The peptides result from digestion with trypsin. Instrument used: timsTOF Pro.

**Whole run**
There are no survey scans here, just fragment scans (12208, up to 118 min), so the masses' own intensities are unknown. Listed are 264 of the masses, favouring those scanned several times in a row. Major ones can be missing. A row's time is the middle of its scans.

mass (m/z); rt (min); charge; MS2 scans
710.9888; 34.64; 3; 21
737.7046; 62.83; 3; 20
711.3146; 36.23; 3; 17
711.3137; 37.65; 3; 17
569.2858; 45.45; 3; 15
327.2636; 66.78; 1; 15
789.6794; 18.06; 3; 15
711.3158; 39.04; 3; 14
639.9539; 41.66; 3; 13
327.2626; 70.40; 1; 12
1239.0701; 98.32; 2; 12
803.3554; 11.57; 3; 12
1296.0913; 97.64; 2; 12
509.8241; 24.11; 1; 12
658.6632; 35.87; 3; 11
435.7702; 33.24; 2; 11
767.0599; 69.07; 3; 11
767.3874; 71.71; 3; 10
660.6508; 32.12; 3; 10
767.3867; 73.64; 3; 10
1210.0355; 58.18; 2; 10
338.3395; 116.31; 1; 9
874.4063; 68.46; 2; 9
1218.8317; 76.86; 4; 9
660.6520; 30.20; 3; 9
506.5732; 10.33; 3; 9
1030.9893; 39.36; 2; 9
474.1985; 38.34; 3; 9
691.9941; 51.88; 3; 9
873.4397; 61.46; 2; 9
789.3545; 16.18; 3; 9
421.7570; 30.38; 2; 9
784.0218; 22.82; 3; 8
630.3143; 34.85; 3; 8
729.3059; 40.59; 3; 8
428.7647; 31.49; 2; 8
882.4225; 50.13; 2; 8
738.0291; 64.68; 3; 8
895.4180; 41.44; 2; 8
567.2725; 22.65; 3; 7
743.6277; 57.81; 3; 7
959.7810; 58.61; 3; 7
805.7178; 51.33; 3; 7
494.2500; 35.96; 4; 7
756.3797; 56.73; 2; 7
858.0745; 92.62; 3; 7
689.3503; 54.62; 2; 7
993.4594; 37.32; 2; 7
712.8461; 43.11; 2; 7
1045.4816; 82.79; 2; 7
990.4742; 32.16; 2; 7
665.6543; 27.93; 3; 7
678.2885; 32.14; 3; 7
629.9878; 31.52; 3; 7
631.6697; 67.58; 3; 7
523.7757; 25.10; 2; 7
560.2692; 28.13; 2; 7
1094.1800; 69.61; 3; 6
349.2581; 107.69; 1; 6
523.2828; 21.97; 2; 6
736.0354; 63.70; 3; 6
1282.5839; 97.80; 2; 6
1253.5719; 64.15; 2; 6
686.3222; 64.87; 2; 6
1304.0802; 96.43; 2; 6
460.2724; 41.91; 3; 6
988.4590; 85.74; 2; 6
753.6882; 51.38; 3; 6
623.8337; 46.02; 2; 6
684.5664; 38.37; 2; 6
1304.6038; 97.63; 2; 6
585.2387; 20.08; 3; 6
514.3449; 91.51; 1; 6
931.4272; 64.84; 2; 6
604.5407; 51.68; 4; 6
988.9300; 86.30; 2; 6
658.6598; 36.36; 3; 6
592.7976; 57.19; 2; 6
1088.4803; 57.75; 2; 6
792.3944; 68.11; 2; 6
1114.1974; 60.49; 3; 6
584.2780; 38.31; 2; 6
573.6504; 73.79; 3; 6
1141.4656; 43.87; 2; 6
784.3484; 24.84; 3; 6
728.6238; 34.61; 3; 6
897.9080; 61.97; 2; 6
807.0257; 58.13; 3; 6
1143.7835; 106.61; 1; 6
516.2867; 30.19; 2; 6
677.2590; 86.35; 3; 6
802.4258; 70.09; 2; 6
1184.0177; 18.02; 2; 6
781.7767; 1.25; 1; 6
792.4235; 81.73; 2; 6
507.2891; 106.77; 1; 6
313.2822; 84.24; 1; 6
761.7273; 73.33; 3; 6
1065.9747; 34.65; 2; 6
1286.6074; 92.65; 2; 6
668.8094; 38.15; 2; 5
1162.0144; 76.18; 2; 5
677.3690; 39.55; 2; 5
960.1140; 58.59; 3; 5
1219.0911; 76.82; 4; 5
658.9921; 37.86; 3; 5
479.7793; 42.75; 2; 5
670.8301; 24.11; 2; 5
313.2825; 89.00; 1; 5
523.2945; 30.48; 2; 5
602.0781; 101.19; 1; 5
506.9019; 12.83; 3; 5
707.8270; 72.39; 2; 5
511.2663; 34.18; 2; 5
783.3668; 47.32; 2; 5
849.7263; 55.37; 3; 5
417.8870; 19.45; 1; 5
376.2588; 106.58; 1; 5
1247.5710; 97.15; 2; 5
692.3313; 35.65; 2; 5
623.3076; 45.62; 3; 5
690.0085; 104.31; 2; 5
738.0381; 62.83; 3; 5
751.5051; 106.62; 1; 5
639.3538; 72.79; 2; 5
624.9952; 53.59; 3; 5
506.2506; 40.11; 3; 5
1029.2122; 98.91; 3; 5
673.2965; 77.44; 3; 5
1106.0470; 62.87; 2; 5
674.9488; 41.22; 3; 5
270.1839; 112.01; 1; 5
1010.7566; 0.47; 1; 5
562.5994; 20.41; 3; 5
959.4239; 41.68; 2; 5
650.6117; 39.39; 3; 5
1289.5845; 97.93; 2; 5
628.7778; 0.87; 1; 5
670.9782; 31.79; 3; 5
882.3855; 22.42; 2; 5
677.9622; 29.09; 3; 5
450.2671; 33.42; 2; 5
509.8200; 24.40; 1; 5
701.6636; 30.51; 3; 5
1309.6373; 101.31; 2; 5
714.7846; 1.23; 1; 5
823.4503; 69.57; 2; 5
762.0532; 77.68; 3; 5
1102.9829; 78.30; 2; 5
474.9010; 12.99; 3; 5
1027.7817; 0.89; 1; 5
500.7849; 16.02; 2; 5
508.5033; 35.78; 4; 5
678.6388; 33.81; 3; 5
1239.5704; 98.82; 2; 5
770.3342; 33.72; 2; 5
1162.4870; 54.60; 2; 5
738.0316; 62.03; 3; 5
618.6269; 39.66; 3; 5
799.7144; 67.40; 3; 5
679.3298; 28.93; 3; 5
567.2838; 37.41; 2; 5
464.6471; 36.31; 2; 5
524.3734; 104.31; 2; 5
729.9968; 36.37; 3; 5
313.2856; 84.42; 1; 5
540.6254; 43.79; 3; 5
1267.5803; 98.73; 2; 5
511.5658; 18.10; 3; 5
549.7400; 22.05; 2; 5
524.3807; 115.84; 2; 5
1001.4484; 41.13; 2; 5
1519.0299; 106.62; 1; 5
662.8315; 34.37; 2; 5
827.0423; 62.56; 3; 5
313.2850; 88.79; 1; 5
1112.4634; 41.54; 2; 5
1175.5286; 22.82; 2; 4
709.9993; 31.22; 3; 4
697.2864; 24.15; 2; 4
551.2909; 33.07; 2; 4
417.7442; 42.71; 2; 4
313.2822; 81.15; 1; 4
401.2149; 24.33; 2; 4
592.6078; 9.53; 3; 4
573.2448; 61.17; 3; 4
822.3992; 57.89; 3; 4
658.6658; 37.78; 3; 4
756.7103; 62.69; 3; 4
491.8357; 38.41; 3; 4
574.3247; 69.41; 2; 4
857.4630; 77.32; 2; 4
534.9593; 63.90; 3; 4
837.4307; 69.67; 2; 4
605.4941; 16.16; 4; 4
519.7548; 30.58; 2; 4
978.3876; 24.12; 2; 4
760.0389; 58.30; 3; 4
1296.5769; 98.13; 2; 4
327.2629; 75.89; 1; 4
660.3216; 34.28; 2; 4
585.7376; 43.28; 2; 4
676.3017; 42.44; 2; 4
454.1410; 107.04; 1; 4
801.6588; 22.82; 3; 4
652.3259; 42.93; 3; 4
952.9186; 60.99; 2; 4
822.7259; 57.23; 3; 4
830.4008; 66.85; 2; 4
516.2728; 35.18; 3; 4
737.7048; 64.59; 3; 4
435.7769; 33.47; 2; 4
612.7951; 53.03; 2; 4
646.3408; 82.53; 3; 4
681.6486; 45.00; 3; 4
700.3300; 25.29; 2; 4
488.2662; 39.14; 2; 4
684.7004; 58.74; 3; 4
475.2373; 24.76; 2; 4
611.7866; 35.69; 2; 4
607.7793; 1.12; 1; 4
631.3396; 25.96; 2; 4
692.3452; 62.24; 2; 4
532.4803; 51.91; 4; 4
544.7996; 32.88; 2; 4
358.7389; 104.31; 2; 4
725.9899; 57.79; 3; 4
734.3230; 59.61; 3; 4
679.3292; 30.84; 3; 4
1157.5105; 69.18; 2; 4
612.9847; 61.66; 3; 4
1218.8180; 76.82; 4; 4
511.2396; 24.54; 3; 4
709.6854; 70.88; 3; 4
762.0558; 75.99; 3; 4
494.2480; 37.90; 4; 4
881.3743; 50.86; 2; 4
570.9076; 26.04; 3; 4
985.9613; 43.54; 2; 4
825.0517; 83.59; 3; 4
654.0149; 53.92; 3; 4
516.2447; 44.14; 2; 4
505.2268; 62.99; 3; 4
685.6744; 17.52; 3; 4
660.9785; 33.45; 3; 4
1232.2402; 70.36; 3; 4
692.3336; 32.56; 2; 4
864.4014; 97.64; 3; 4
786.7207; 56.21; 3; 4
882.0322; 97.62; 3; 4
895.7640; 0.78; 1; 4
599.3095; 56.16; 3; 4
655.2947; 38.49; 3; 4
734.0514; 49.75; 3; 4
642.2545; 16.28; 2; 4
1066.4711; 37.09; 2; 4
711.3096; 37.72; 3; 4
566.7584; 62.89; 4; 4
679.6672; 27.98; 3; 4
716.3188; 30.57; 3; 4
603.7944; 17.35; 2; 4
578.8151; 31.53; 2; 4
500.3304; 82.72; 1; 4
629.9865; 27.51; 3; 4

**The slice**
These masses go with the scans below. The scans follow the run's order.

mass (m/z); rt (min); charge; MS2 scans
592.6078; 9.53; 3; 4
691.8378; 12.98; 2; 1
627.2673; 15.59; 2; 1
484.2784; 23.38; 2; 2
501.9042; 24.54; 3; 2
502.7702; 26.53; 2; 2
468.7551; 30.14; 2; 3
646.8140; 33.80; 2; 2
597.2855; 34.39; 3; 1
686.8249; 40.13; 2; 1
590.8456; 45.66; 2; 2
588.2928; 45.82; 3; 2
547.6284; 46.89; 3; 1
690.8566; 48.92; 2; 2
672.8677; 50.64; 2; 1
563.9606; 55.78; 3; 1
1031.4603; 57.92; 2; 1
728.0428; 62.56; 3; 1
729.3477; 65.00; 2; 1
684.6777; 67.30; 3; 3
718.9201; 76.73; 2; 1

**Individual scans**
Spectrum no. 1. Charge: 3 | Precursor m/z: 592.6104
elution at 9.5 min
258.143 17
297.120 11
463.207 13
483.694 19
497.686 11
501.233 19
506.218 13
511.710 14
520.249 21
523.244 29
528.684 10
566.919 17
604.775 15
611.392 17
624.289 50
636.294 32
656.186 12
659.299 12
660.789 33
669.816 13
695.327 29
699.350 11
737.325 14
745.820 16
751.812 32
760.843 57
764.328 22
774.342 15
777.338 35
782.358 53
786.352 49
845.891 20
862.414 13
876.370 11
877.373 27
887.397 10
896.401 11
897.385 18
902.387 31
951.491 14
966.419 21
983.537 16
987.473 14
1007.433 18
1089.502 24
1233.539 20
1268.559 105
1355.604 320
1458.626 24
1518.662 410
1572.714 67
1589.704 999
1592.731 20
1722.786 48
Putative peptide: SVAYSGSRADSATSSSSR
Probability correct: 99%
Competing matches: none in contention
Assignments: 1589.704 = y16 | 1518.662 = y15 | 1355.604 = y14 | 782.358 = y8 | 624.289 = y6 | 786.352 = y16-H2O++ | 695.327 = y7 | 523.244 = y5 | 897.385 = y9 | 258.143 = b3 | 506.218 = y5-NH3

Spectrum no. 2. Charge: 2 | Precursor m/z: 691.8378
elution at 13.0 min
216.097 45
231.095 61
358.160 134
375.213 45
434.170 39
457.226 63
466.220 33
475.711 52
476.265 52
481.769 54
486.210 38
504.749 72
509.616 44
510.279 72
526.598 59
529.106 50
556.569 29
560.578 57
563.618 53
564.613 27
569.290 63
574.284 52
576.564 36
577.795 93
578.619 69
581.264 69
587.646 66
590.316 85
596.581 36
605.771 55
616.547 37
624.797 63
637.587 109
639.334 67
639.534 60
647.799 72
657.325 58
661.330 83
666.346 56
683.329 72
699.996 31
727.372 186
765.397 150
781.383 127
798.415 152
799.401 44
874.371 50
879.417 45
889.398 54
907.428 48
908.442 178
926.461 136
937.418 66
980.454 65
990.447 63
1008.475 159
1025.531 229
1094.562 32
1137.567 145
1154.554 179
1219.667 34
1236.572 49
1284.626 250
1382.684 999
Putative peptide: VEEVQAHNTIDK
Probability correct: 90%
Competing matches: none in contention
Assignments: 1382.684 = p | 1025.531 = y9 | 727.372 = y6 | 908.442 = y8-H2O | 1008.475 = b9 | 798.415 = y7 | 1137.567 = y10-NH3 | 926.461 = y8 | 358.160 = b3 | 781.383 = y7-NH3 | 577.795 = y10++ | 590.316 = y5 | 504.749 = b9++ | 683.329 = p-NH3++ | 457.226 = b4 | 569.290 = y10-NH3++ | 990.447 = b9-H2O | 476.265 = y4 | 1236.572 = b11 | 907.428 = b8

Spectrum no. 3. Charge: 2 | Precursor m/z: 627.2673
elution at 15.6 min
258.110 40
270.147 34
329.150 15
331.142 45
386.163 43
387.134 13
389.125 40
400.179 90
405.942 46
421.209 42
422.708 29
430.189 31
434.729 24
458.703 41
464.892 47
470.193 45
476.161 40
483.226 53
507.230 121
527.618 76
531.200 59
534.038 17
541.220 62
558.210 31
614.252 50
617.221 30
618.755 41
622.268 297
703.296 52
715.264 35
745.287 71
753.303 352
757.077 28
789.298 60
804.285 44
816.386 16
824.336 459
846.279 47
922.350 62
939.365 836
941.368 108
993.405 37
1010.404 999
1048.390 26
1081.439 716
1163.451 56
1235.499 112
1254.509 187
Putative peptide: TAAADAMDSASDK
Probability correct: 99%
Competing matches: none in contention
Assignments: 1010.404 = y10 | 939.365 = y9 | 1081.439 = y11 | 824.336 = y8 | 753.303 = y7 | 622.268 = y6 | 507.230 = y5 | 922.350 = y9-NH3 | 541.220 = y11++ | 614.252 = b7-H2O | 470.193 = y9++ | 618.755 = p-NH3++ | 430.189 = b5

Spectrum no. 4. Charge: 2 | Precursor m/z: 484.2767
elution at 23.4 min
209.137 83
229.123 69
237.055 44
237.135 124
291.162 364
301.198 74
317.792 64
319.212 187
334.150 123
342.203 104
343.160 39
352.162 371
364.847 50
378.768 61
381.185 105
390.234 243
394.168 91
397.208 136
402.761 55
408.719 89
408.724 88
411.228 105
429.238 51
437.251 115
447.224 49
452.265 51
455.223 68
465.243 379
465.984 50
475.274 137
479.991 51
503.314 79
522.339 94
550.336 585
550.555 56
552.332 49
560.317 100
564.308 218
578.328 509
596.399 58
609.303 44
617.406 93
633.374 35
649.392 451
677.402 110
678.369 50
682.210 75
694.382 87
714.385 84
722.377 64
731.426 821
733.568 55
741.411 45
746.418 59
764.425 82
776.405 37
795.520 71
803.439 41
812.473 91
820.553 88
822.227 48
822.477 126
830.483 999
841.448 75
Putative peptide: HVDLLVSGK
Probability correct: 99%
Competing matches: none in contention
Assignments: 830.483 = y8 | 731.426 = y7 | 550.336 = a5 | 578.328 = b5 | 465.243 = b4 | 352.162 = b3 | 291.162 = y3 | 390.234 = y4 | 475.274 = p-H2O++ | 237.135 = b2 | 334.150 = b3-H2O | 437.251 = a4 | 677.402 = b6 | 411.228 = b8++ | 342.203 = int DLL | 560.317 = b5-H2O | 812.473 = y8-H2O | 209.137 = a2 | 764.425 = b7 | 503.314 = y5 | 746.418 = b7-H2O | 803.439 = b8-H2O

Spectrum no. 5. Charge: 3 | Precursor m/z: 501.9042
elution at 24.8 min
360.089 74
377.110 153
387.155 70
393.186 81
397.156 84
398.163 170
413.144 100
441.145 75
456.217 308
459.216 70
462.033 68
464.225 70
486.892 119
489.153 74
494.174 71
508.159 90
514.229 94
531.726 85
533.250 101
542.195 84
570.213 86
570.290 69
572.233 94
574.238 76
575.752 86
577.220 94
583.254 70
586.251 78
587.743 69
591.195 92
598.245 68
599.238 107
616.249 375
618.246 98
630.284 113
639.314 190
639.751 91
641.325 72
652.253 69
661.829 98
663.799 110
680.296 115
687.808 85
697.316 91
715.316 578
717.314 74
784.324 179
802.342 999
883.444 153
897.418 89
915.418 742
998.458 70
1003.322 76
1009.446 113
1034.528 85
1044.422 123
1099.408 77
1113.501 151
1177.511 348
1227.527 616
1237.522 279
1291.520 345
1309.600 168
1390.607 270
Putative peptide: LVNDM(ox)ISVC(cam)HDGK
Probability correct: 99%
Competing matches: none in contention
Assignments: 802.342 = y7 | 915.418 = y8 | 1227.527 = y11-CH4SO | 715.316 = y6 | 616.249 = y5 | 1177.511 = y10 | 1291.520 = y11 | 456.217 = y4 | 1390.607 = y12 | 784.324 = y7-H2O | 377.110 = int NDM(ox) | 572.233 = b5-NH3 | 697.316 = y6-H2O | 897.418 = y8-H2O | 531.726 = y9++ | 598.245 = y5-H2O

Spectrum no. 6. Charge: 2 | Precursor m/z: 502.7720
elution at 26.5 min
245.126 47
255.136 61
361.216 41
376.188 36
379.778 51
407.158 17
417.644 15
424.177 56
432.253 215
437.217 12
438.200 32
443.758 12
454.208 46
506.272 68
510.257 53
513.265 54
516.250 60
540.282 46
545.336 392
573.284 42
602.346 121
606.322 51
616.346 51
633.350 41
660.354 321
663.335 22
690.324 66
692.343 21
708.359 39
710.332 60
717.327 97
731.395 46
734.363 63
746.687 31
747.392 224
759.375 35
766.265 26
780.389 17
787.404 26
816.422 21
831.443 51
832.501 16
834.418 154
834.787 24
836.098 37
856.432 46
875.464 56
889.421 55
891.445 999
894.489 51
Putative peptide: LGSSDLAVSR
Probability correct: 99%
Competing matches: none in contention
Assignments: 891.445 = y9 | 545.336 = y5 | 747.392 = y7 | 432.253 = y4 | 834.418 = y8 | 573.284 = b6 | 361.216 = y3 | 437.217 = y9-H2O++

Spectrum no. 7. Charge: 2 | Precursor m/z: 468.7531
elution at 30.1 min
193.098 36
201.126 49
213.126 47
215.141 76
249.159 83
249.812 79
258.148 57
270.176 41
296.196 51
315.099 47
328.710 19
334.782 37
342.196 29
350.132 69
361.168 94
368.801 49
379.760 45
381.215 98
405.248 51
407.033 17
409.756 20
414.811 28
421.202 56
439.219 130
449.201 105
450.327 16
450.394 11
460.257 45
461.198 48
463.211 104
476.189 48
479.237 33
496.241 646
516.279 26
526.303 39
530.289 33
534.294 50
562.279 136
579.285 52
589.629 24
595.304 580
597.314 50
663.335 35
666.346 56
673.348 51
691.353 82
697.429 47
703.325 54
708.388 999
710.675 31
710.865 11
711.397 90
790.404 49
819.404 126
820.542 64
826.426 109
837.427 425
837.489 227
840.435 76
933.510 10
Putative peptide: LDLVFSDK
Probability correct: 35%
Competing matches: none in contention
Assignments: 708.388 = y6 | 496.241 = y4 | 595.304 = y5 | 449.201 = int VFSD | 691.353 = y6-NH3 | 350.132 = int FSD | 201.126 = a2 | 790.404 = b7 | 342.196 = b3

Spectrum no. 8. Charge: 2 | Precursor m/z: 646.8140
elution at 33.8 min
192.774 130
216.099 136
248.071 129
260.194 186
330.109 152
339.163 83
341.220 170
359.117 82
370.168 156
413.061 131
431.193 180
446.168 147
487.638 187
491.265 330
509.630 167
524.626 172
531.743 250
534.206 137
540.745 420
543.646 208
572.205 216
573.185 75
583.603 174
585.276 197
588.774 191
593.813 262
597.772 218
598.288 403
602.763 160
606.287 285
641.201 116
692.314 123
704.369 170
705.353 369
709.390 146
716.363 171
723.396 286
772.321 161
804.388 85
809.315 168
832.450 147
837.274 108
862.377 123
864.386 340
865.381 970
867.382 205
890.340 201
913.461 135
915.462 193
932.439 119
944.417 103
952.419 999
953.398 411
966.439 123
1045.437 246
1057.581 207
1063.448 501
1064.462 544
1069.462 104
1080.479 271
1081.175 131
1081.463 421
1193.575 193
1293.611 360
Putative peptide: VLQSC(cam)VDAC(cam)IK
Probability correct: 99%
Competing matches: none in contention
Assignments: 952.419 = y8 | 865.381 = y7 | 1063.448 = y9-NH3 | 540.745 = y9++ | 705.353 = y6 | 491.265 = y4 | 606.287 = y5 | 1080.479 = y9 | 531.743 = y9-H2O++ | 1193.575 = y10 | 588.774 = y10-NH3++ | 260.194 = y2 | 341.220 = b3 | 446.168 = int C(cam)VDA

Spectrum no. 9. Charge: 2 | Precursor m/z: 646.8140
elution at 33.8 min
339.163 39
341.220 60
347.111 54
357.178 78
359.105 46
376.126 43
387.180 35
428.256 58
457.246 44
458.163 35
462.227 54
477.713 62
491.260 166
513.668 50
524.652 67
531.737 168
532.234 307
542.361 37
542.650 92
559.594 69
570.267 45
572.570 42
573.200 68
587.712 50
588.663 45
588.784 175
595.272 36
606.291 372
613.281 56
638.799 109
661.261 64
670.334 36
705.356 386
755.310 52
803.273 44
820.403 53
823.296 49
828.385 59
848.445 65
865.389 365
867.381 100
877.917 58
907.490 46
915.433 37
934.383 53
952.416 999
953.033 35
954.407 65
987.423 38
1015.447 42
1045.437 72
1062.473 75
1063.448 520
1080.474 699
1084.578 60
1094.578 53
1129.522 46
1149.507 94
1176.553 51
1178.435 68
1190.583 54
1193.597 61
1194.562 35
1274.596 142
The same precursor as scan 8 and at about the same time. Shared peaks include that scan's b3, y4, y5, y6, y7, y8 and y9.
Putative peptide: VLQSC(cam)VDAC(cam)IK
Probability correct: 99%
Competing matches: none in contention
Assignments: 952.416 = y8 | 1080.474 = y9 | 1063.448 = y9-NH3 | 705.356 = y6 | 606.291 = y5 | 865.389 = y7 | 532.234 = y9-NH3++ | 531.737 = y9-H2O++ | 491.260 = y4 | 1062.473 = y9-H2O | 341.220 = b3 | 428.256 = b4 | 1176.553 = y10-NH3 | 570.267 = b5-H2O | 376.126 = int QSC(cam) | 1015.447 = b9-H2O | 670.334 = b6-NH3

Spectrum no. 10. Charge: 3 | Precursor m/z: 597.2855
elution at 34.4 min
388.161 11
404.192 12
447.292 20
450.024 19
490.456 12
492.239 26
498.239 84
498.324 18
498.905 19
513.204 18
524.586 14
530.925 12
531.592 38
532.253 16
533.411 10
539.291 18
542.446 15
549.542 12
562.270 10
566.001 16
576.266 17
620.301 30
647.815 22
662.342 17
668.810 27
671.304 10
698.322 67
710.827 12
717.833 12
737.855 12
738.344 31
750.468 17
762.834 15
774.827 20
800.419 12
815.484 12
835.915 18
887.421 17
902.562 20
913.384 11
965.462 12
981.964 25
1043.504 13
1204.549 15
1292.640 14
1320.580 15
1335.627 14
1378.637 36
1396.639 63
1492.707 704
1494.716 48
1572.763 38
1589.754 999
Putative peptide: EAPPGTC(cam)PYRVIC(cam)NR
Probability correct: 80%
Competing matches: none in contention
Assignments: 1589.754 = y13 | 1492.707 = y12 | 498.239 = y12+++ | 698.322 = y11++ | 1378.637 = y11-NH3 | 738.344 = y12-NH3++ | 539.291 = y8++ | 737.855 = y12-H2O++ | 800.419 = y6-NH3 | 388.161 = int IC(cam)N | 562.270 = y4

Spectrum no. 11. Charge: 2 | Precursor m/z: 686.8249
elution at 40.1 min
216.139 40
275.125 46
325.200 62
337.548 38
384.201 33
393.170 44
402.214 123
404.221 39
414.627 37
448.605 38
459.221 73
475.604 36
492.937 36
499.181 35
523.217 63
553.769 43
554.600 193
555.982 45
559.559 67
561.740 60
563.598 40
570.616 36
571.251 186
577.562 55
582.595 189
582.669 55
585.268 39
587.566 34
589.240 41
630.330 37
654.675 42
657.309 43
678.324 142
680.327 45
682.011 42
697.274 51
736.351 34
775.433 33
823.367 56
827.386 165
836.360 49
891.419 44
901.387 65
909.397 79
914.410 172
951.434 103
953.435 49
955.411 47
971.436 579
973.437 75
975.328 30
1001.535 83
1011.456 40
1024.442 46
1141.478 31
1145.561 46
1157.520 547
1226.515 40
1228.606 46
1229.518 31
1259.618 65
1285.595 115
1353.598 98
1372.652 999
Putative peptide: SKWGSFEEFQK
Probability correct: 99%
Competing matches: none in contention
Assignments: 1372.652 = p | 971.436 = y8 | 1157.520 = y9 | 914.410 = y7 | 827.386 = y6 | 678.324 = p-NH3++ | 402.214 = b3 | 1285.595 = y10 | 951.434 = b8 | 953.435 = y8-H2O | 680.327 = y5 | 384.201 = b3-H2O

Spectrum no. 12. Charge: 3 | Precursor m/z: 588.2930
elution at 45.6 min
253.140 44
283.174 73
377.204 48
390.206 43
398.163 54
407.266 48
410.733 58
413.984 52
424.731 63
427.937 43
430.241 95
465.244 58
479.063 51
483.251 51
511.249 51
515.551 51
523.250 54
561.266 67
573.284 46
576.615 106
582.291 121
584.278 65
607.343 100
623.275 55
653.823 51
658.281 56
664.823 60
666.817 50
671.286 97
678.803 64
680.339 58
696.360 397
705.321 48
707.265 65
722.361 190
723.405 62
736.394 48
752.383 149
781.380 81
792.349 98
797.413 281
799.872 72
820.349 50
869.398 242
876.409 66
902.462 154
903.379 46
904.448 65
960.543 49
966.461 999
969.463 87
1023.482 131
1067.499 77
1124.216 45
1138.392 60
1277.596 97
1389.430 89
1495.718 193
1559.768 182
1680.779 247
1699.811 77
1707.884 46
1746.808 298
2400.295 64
Putative peptide: (cam)-KPGQDLTPM(ox)DAEFLK
Probability correct: 50%
Competing matches: KPGQD(cam)LTPM(ox)DAEFLK (10%)
Localization is not certain.
Assignments under the best match: 966.461 = y8 | 696.360 = b6 | 797.413 = b7 | 869.398 = y7 | 722.361 = y6 | 1023.482 = b9-H2O | 582.291 = p-H2O+++ | 607.343 = y5 | 1277.596 = y11-H2O | 1067.499 = y9 | 283.174 = b2 | 799.872 = b14-H2O++ | 707.265 = int PM(ox)DAEF | 678.803 = b12++ | 398.163 = int PGQD | 511.249 = int PGQDL | 407.266 = y3 | 390.206 = b7-H2O++

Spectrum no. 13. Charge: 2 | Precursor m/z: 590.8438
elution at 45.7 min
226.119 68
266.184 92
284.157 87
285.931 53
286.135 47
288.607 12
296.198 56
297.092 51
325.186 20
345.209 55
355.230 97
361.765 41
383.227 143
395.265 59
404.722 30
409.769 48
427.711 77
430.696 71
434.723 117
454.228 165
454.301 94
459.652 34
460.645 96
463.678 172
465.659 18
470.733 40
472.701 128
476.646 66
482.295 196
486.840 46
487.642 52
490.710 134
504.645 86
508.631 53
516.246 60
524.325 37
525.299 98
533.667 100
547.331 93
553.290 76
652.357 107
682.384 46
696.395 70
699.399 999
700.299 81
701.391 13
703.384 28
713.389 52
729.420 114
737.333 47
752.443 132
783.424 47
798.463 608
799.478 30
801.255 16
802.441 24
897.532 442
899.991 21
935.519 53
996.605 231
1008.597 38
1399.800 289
Putative peptide: SPVVVPAGVEVK
Probability correct: 99%
Competing matches: none in contention
Assignments: 699.399 = y7 | 798.463 = y8 | 897.532 = y9 | 996.605 = y10 | 482.295 = b5 | 454.228 = int PAGVE | 383.227 = b4 | 355.230 = a4 | 454.301 = a5 | 547.331 = y11++ | 284.157 = b3 | 226.119 = int PAG | 395.265 = int PVVV | 935.519 = b10 | 682.384 = y7-NH3 | 325.186 = int VPAG

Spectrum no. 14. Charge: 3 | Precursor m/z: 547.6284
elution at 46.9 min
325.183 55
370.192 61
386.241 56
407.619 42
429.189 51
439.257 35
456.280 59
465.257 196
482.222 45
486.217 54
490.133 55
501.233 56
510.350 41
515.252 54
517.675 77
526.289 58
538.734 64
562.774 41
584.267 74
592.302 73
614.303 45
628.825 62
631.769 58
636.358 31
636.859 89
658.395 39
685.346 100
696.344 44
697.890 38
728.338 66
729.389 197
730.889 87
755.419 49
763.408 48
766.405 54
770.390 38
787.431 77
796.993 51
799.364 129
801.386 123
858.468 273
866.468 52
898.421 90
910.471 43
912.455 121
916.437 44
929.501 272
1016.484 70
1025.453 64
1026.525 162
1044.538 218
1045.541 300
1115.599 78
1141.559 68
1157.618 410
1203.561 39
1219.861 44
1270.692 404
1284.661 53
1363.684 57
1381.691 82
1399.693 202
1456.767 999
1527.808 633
Putative peptide: LAGEILDAAEGRGAAVK
Probability correct: 99%
Competing matches: none in contention
Assignments: 1456.767 = y15 | 1527.808 = y16 | 1157.618 = y12 | 1270.692 = y13 | 858.468 = y9 | 929.501 = y10 | 1044.538 = y11 | 465.257 = y10++ | 1026.525 = y11-H2O | 787.431 = y8 | 658.395 = y7

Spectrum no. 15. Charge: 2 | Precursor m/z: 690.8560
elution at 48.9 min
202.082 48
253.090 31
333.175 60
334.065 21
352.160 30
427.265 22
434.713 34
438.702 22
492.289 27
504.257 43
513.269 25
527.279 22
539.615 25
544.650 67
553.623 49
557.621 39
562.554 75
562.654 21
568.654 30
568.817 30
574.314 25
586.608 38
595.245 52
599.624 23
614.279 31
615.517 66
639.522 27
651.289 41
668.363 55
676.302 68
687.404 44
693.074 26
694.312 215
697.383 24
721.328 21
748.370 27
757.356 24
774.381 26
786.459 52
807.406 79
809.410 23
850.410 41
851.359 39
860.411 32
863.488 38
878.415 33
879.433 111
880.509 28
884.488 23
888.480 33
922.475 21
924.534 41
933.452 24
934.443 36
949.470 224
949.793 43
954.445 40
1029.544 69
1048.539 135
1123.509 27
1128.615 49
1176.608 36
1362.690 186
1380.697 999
Putative peptide: DHVDQVLAAVKGE
Probability correct: 99%
Competing matches: none in contention
Assignments: 1380.697 = p | 949.470 = b9 | 694.312 = b6 | 1048.539 = b10 | 807.406 = b7 | 1029.544 = y10 | 676.302 = b6-H2O | 333.175 = y3 | 786.459 = y8 | 595.245 = b5 | 1128.615 = y11 | 687.404 = y7 | 860.411 = b8-H2O | 253.090 = b2 | 352.160 = b3 | 574.314 = y6

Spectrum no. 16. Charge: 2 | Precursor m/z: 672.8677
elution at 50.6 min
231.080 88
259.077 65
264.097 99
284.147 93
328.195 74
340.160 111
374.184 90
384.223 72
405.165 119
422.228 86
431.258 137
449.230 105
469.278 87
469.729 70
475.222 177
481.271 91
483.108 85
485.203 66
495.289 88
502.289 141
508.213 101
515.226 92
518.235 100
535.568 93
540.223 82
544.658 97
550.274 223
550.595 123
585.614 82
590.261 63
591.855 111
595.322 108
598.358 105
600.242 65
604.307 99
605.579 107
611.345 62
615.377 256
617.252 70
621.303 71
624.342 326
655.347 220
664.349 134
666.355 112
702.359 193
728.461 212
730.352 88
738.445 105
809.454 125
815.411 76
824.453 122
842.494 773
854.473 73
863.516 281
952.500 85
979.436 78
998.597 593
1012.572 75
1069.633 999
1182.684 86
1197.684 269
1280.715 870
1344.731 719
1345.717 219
Putative peptide: M(ox)QAGVNILANAVK
Probability correct: 99%
Competing matches: none in contention
Assignments: 1069.633 = y11 | 842.494 = y8 | 998.597 = y10 | 1197.684 = y12 | 615.377 = y6 | 728.461 = y7 | 702.359 = a7 | 502.289 = y5 | 431.258 = y4 | 664.349 = p-NH3++ | 666.355 = b7-CH4SO | 340.160 = b4-CH4SO | 598.358 = y6-NH3 | 730.352 = b7 | 384.223 = int GVNI | 259.077 = b2-NH3 | 600.242 = b6-NH3

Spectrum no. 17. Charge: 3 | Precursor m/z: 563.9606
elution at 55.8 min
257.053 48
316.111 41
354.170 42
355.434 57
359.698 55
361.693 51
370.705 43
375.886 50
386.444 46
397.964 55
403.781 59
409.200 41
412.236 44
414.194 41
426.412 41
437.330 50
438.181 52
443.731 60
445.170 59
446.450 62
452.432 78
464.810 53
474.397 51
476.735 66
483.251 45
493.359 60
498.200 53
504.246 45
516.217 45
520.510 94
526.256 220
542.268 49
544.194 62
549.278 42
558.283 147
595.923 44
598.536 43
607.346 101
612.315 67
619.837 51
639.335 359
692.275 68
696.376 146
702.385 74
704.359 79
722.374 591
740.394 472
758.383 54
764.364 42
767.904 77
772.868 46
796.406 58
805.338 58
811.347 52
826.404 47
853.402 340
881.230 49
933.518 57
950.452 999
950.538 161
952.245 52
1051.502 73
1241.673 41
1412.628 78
Putative peptide: KPGQDLTPMDAEFLK
Probability correct: 90%
Competing matches: none in contention
Assignments: 950.452 = y8 | 722.374 = y6 | 740.394 = b7 | 639.335 = b6 | 853.402 = y7 | 526.256 = b5 | 558.283 = p-NH3+++ | 607.346 = y5 | 704.359 = y6-H2O | 1412.628 = b13-H2O | 1051.502 = y9 | 361.693 = y6++ | 542.268 = b10++ | 772.868 = y14-NH3++ | 370.705 = b7++

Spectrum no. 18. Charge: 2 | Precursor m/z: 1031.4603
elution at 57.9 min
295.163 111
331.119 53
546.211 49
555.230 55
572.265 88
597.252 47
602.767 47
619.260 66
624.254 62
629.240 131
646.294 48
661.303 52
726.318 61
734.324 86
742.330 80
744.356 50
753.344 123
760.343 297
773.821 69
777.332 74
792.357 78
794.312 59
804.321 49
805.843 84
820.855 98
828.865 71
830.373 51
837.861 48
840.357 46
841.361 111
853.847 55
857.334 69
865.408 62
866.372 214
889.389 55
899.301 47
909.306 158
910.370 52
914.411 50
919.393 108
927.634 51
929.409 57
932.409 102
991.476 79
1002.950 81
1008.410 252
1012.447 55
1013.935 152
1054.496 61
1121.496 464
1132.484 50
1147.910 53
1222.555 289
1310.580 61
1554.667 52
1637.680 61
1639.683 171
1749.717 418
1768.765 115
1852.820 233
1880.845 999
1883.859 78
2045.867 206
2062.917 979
Putative peptide: GFESGRC(cam)DVLTSDQSQLY
Probability correct: 99%
Competing matches: none in contention
Assignments: 1880.845 = b17 | 1121.496 = b10 | 1749.717 = b16-H2O | 1222.555 = b11 | 1008.410 = b9 | 1639.683 = b15 | 753.344 = y6 | 295.163 = y2 | 932.409 = b17-NH3++ | 1002.950 = y17++ | 1054.496 = y9 | 794.312 = b7 | 929.409 = y16++ | 646.294 = b12-H2O++ | 602.767 = b11-H2O++ | 840.357 = y7

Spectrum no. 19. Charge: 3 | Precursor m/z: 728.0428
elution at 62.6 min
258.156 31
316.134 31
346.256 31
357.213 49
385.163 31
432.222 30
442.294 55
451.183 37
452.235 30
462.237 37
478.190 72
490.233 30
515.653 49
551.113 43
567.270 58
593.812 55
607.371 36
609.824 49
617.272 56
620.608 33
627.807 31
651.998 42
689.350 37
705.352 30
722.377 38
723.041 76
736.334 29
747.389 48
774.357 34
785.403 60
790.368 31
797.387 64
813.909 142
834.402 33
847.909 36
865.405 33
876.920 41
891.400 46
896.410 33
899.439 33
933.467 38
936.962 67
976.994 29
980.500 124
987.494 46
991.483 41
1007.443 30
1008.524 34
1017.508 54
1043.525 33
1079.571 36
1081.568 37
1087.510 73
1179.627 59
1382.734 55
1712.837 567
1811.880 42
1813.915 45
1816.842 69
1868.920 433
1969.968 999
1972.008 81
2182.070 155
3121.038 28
Putative peptide: VITGVSGGEFGVVGKVEAYDAK
Probability correct: 90%
Competing matches: none in contention
Assignments: 1969.968 = y20 | 1712.837 = y17 | 1868.920 = y19 | 980.500 = y9 | 567.270 = y5 | 1382.734 = y13 | 609.824 = y12-NH3++ | 357.213 = int KVE | 747.389 = y14-H2O++ | 1811.880 = y18 | 722.377 = p-NH3+++ | 462.237 = y8++ | 847.909 = y17-H2O++ | 1079.571 = y10 | 976.994 = y20-NH3++

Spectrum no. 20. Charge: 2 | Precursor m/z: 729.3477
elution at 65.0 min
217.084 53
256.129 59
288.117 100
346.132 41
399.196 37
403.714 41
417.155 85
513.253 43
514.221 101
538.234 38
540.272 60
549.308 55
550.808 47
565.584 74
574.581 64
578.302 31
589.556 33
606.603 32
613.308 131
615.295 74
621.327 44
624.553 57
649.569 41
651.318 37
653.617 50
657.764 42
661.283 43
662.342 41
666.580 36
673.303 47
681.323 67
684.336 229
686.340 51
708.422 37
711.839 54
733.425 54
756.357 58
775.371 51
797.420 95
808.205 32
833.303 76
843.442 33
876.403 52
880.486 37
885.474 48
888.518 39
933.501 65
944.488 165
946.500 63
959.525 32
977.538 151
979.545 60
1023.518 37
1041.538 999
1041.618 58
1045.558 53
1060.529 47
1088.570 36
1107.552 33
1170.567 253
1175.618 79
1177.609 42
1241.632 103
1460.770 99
Putative peptide: TDAEPFIATFAM(ox)K
Probability correct: 99%
Competing matches: none in contention
Assignments: 1041.538 = y9 | 1170.567 = y10 | 684.336 = y6 | 944.488 = y8 | 977.538 = y9-CH4SO | 613.308 = y5 | 1241.632 = y11 | 514.221 = b5 | 288.117 = b3 | 797.420 = y7 | 417.155 = b4 | 756.357 = b7-H2O | 733.425 = y7-CH4SO | 217.084 = b2 | 621.327 = y11++ | 661.283 = b6 | 880.486 = y8-CH4SO | 1023.518 = y9-H2O

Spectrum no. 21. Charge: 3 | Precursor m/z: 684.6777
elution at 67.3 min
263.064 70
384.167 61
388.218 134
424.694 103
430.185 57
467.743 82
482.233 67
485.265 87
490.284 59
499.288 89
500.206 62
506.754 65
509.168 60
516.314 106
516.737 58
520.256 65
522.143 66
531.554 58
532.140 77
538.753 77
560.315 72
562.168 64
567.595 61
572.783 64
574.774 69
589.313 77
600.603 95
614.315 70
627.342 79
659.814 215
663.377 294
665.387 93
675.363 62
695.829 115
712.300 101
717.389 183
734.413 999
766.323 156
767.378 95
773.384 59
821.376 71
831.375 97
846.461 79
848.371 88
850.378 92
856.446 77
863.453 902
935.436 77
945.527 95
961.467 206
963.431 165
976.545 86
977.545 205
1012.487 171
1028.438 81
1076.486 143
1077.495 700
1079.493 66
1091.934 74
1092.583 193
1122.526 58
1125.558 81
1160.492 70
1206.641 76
Putative peptide: LKQDM(ox)DTLDLEAFQAGLK
Probability correct: 90%
Competing matches: none in contention
Assignments: 734.413 = y7 | 863.453 = y8 | 663.377 = y6 | 659.814 = b11++ | 961.467 = b8 | 717.389 = y7-NH3 | 1012.487 = b9-CH4SO | 1076.486 = b9 | 516.314 = y5 | 424.694 = b7++ | 499.288 = y5-NH3 | 848.371 = b7 | 485.265 = b4 | 976.545 = y9 | 538.753 = b9++

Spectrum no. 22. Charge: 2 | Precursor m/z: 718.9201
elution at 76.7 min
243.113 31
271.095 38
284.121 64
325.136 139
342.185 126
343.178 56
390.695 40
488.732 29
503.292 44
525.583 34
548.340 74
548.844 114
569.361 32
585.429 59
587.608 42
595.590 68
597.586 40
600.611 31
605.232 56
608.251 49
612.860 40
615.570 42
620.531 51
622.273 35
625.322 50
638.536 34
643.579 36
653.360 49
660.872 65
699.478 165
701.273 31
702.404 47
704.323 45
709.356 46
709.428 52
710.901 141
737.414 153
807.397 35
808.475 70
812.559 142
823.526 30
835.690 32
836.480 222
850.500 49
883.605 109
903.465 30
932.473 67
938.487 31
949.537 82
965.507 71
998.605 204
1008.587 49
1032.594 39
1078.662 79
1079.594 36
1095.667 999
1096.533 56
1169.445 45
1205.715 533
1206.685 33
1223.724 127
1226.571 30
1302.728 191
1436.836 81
Putative peptide: VNQPDALNLLVLK
Probability correct: 99%
Competing matches: none in contention
Assignments: 1095.667 = y10 | 1205.715 = y11-H2O | 998.605 = y9 | 699.478 = y6 | 812.559 = y7 | 1223.724 = y11 | 883.605 = y8 | 1436.836 = p | 1078.662 = y10-NH3 | 548.340 = y10++ | 965.507 = b9 | 660.872 = y12-NH3++ | 284.121 = int PDA | 585.429 = y5

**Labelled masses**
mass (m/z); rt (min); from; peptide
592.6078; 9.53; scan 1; SVAYSGSRADSATSSSSR
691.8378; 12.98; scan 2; VEEVQAHNTIDK
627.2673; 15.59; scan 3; TAAADAMDSASDK
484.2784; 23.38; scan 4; HVDLLVSGK
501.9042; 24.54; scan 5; LVNDM(ox)ISVC(cam)HDGK
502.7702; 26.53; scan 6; LGSSDLAVSR
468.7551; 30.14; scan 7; LDLVFSDK (only a guess)
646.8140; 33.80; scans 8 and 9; VLQSC(cam)VDAC(cam)IK
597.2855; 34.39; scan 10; EAPPGTC(cam)PYRVIC(cam)NR (uncertain)
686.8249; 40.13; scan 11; SKWGSFEEFQK
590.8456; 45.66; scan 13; SPVVVPAGVEVK
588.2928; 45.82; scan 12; (cam)-KPGQDLTPM(ox)DAEFLK (only a guess)
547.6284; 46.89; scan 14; LAGEILDAAEGRGAAVK
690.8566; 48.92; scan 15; DHVDQVLAAVKGE
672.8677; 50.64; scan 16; M(ox)QAGVNILANAVK
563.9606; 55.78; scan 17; KPGQDLTPMDAEFLK
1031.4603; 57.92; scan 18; GFESGRC(cam)DVLTSDQSQLY
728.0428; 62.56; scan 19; VITGVSGGEFGVVGKVEAYDAK
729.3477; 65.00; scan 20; TDAEPFIATFAM(ox)K
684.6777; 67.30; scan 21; LKQDM(ox)DTLDLEAFQAGLK
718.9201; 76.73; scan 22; VNQPDALNLLVLK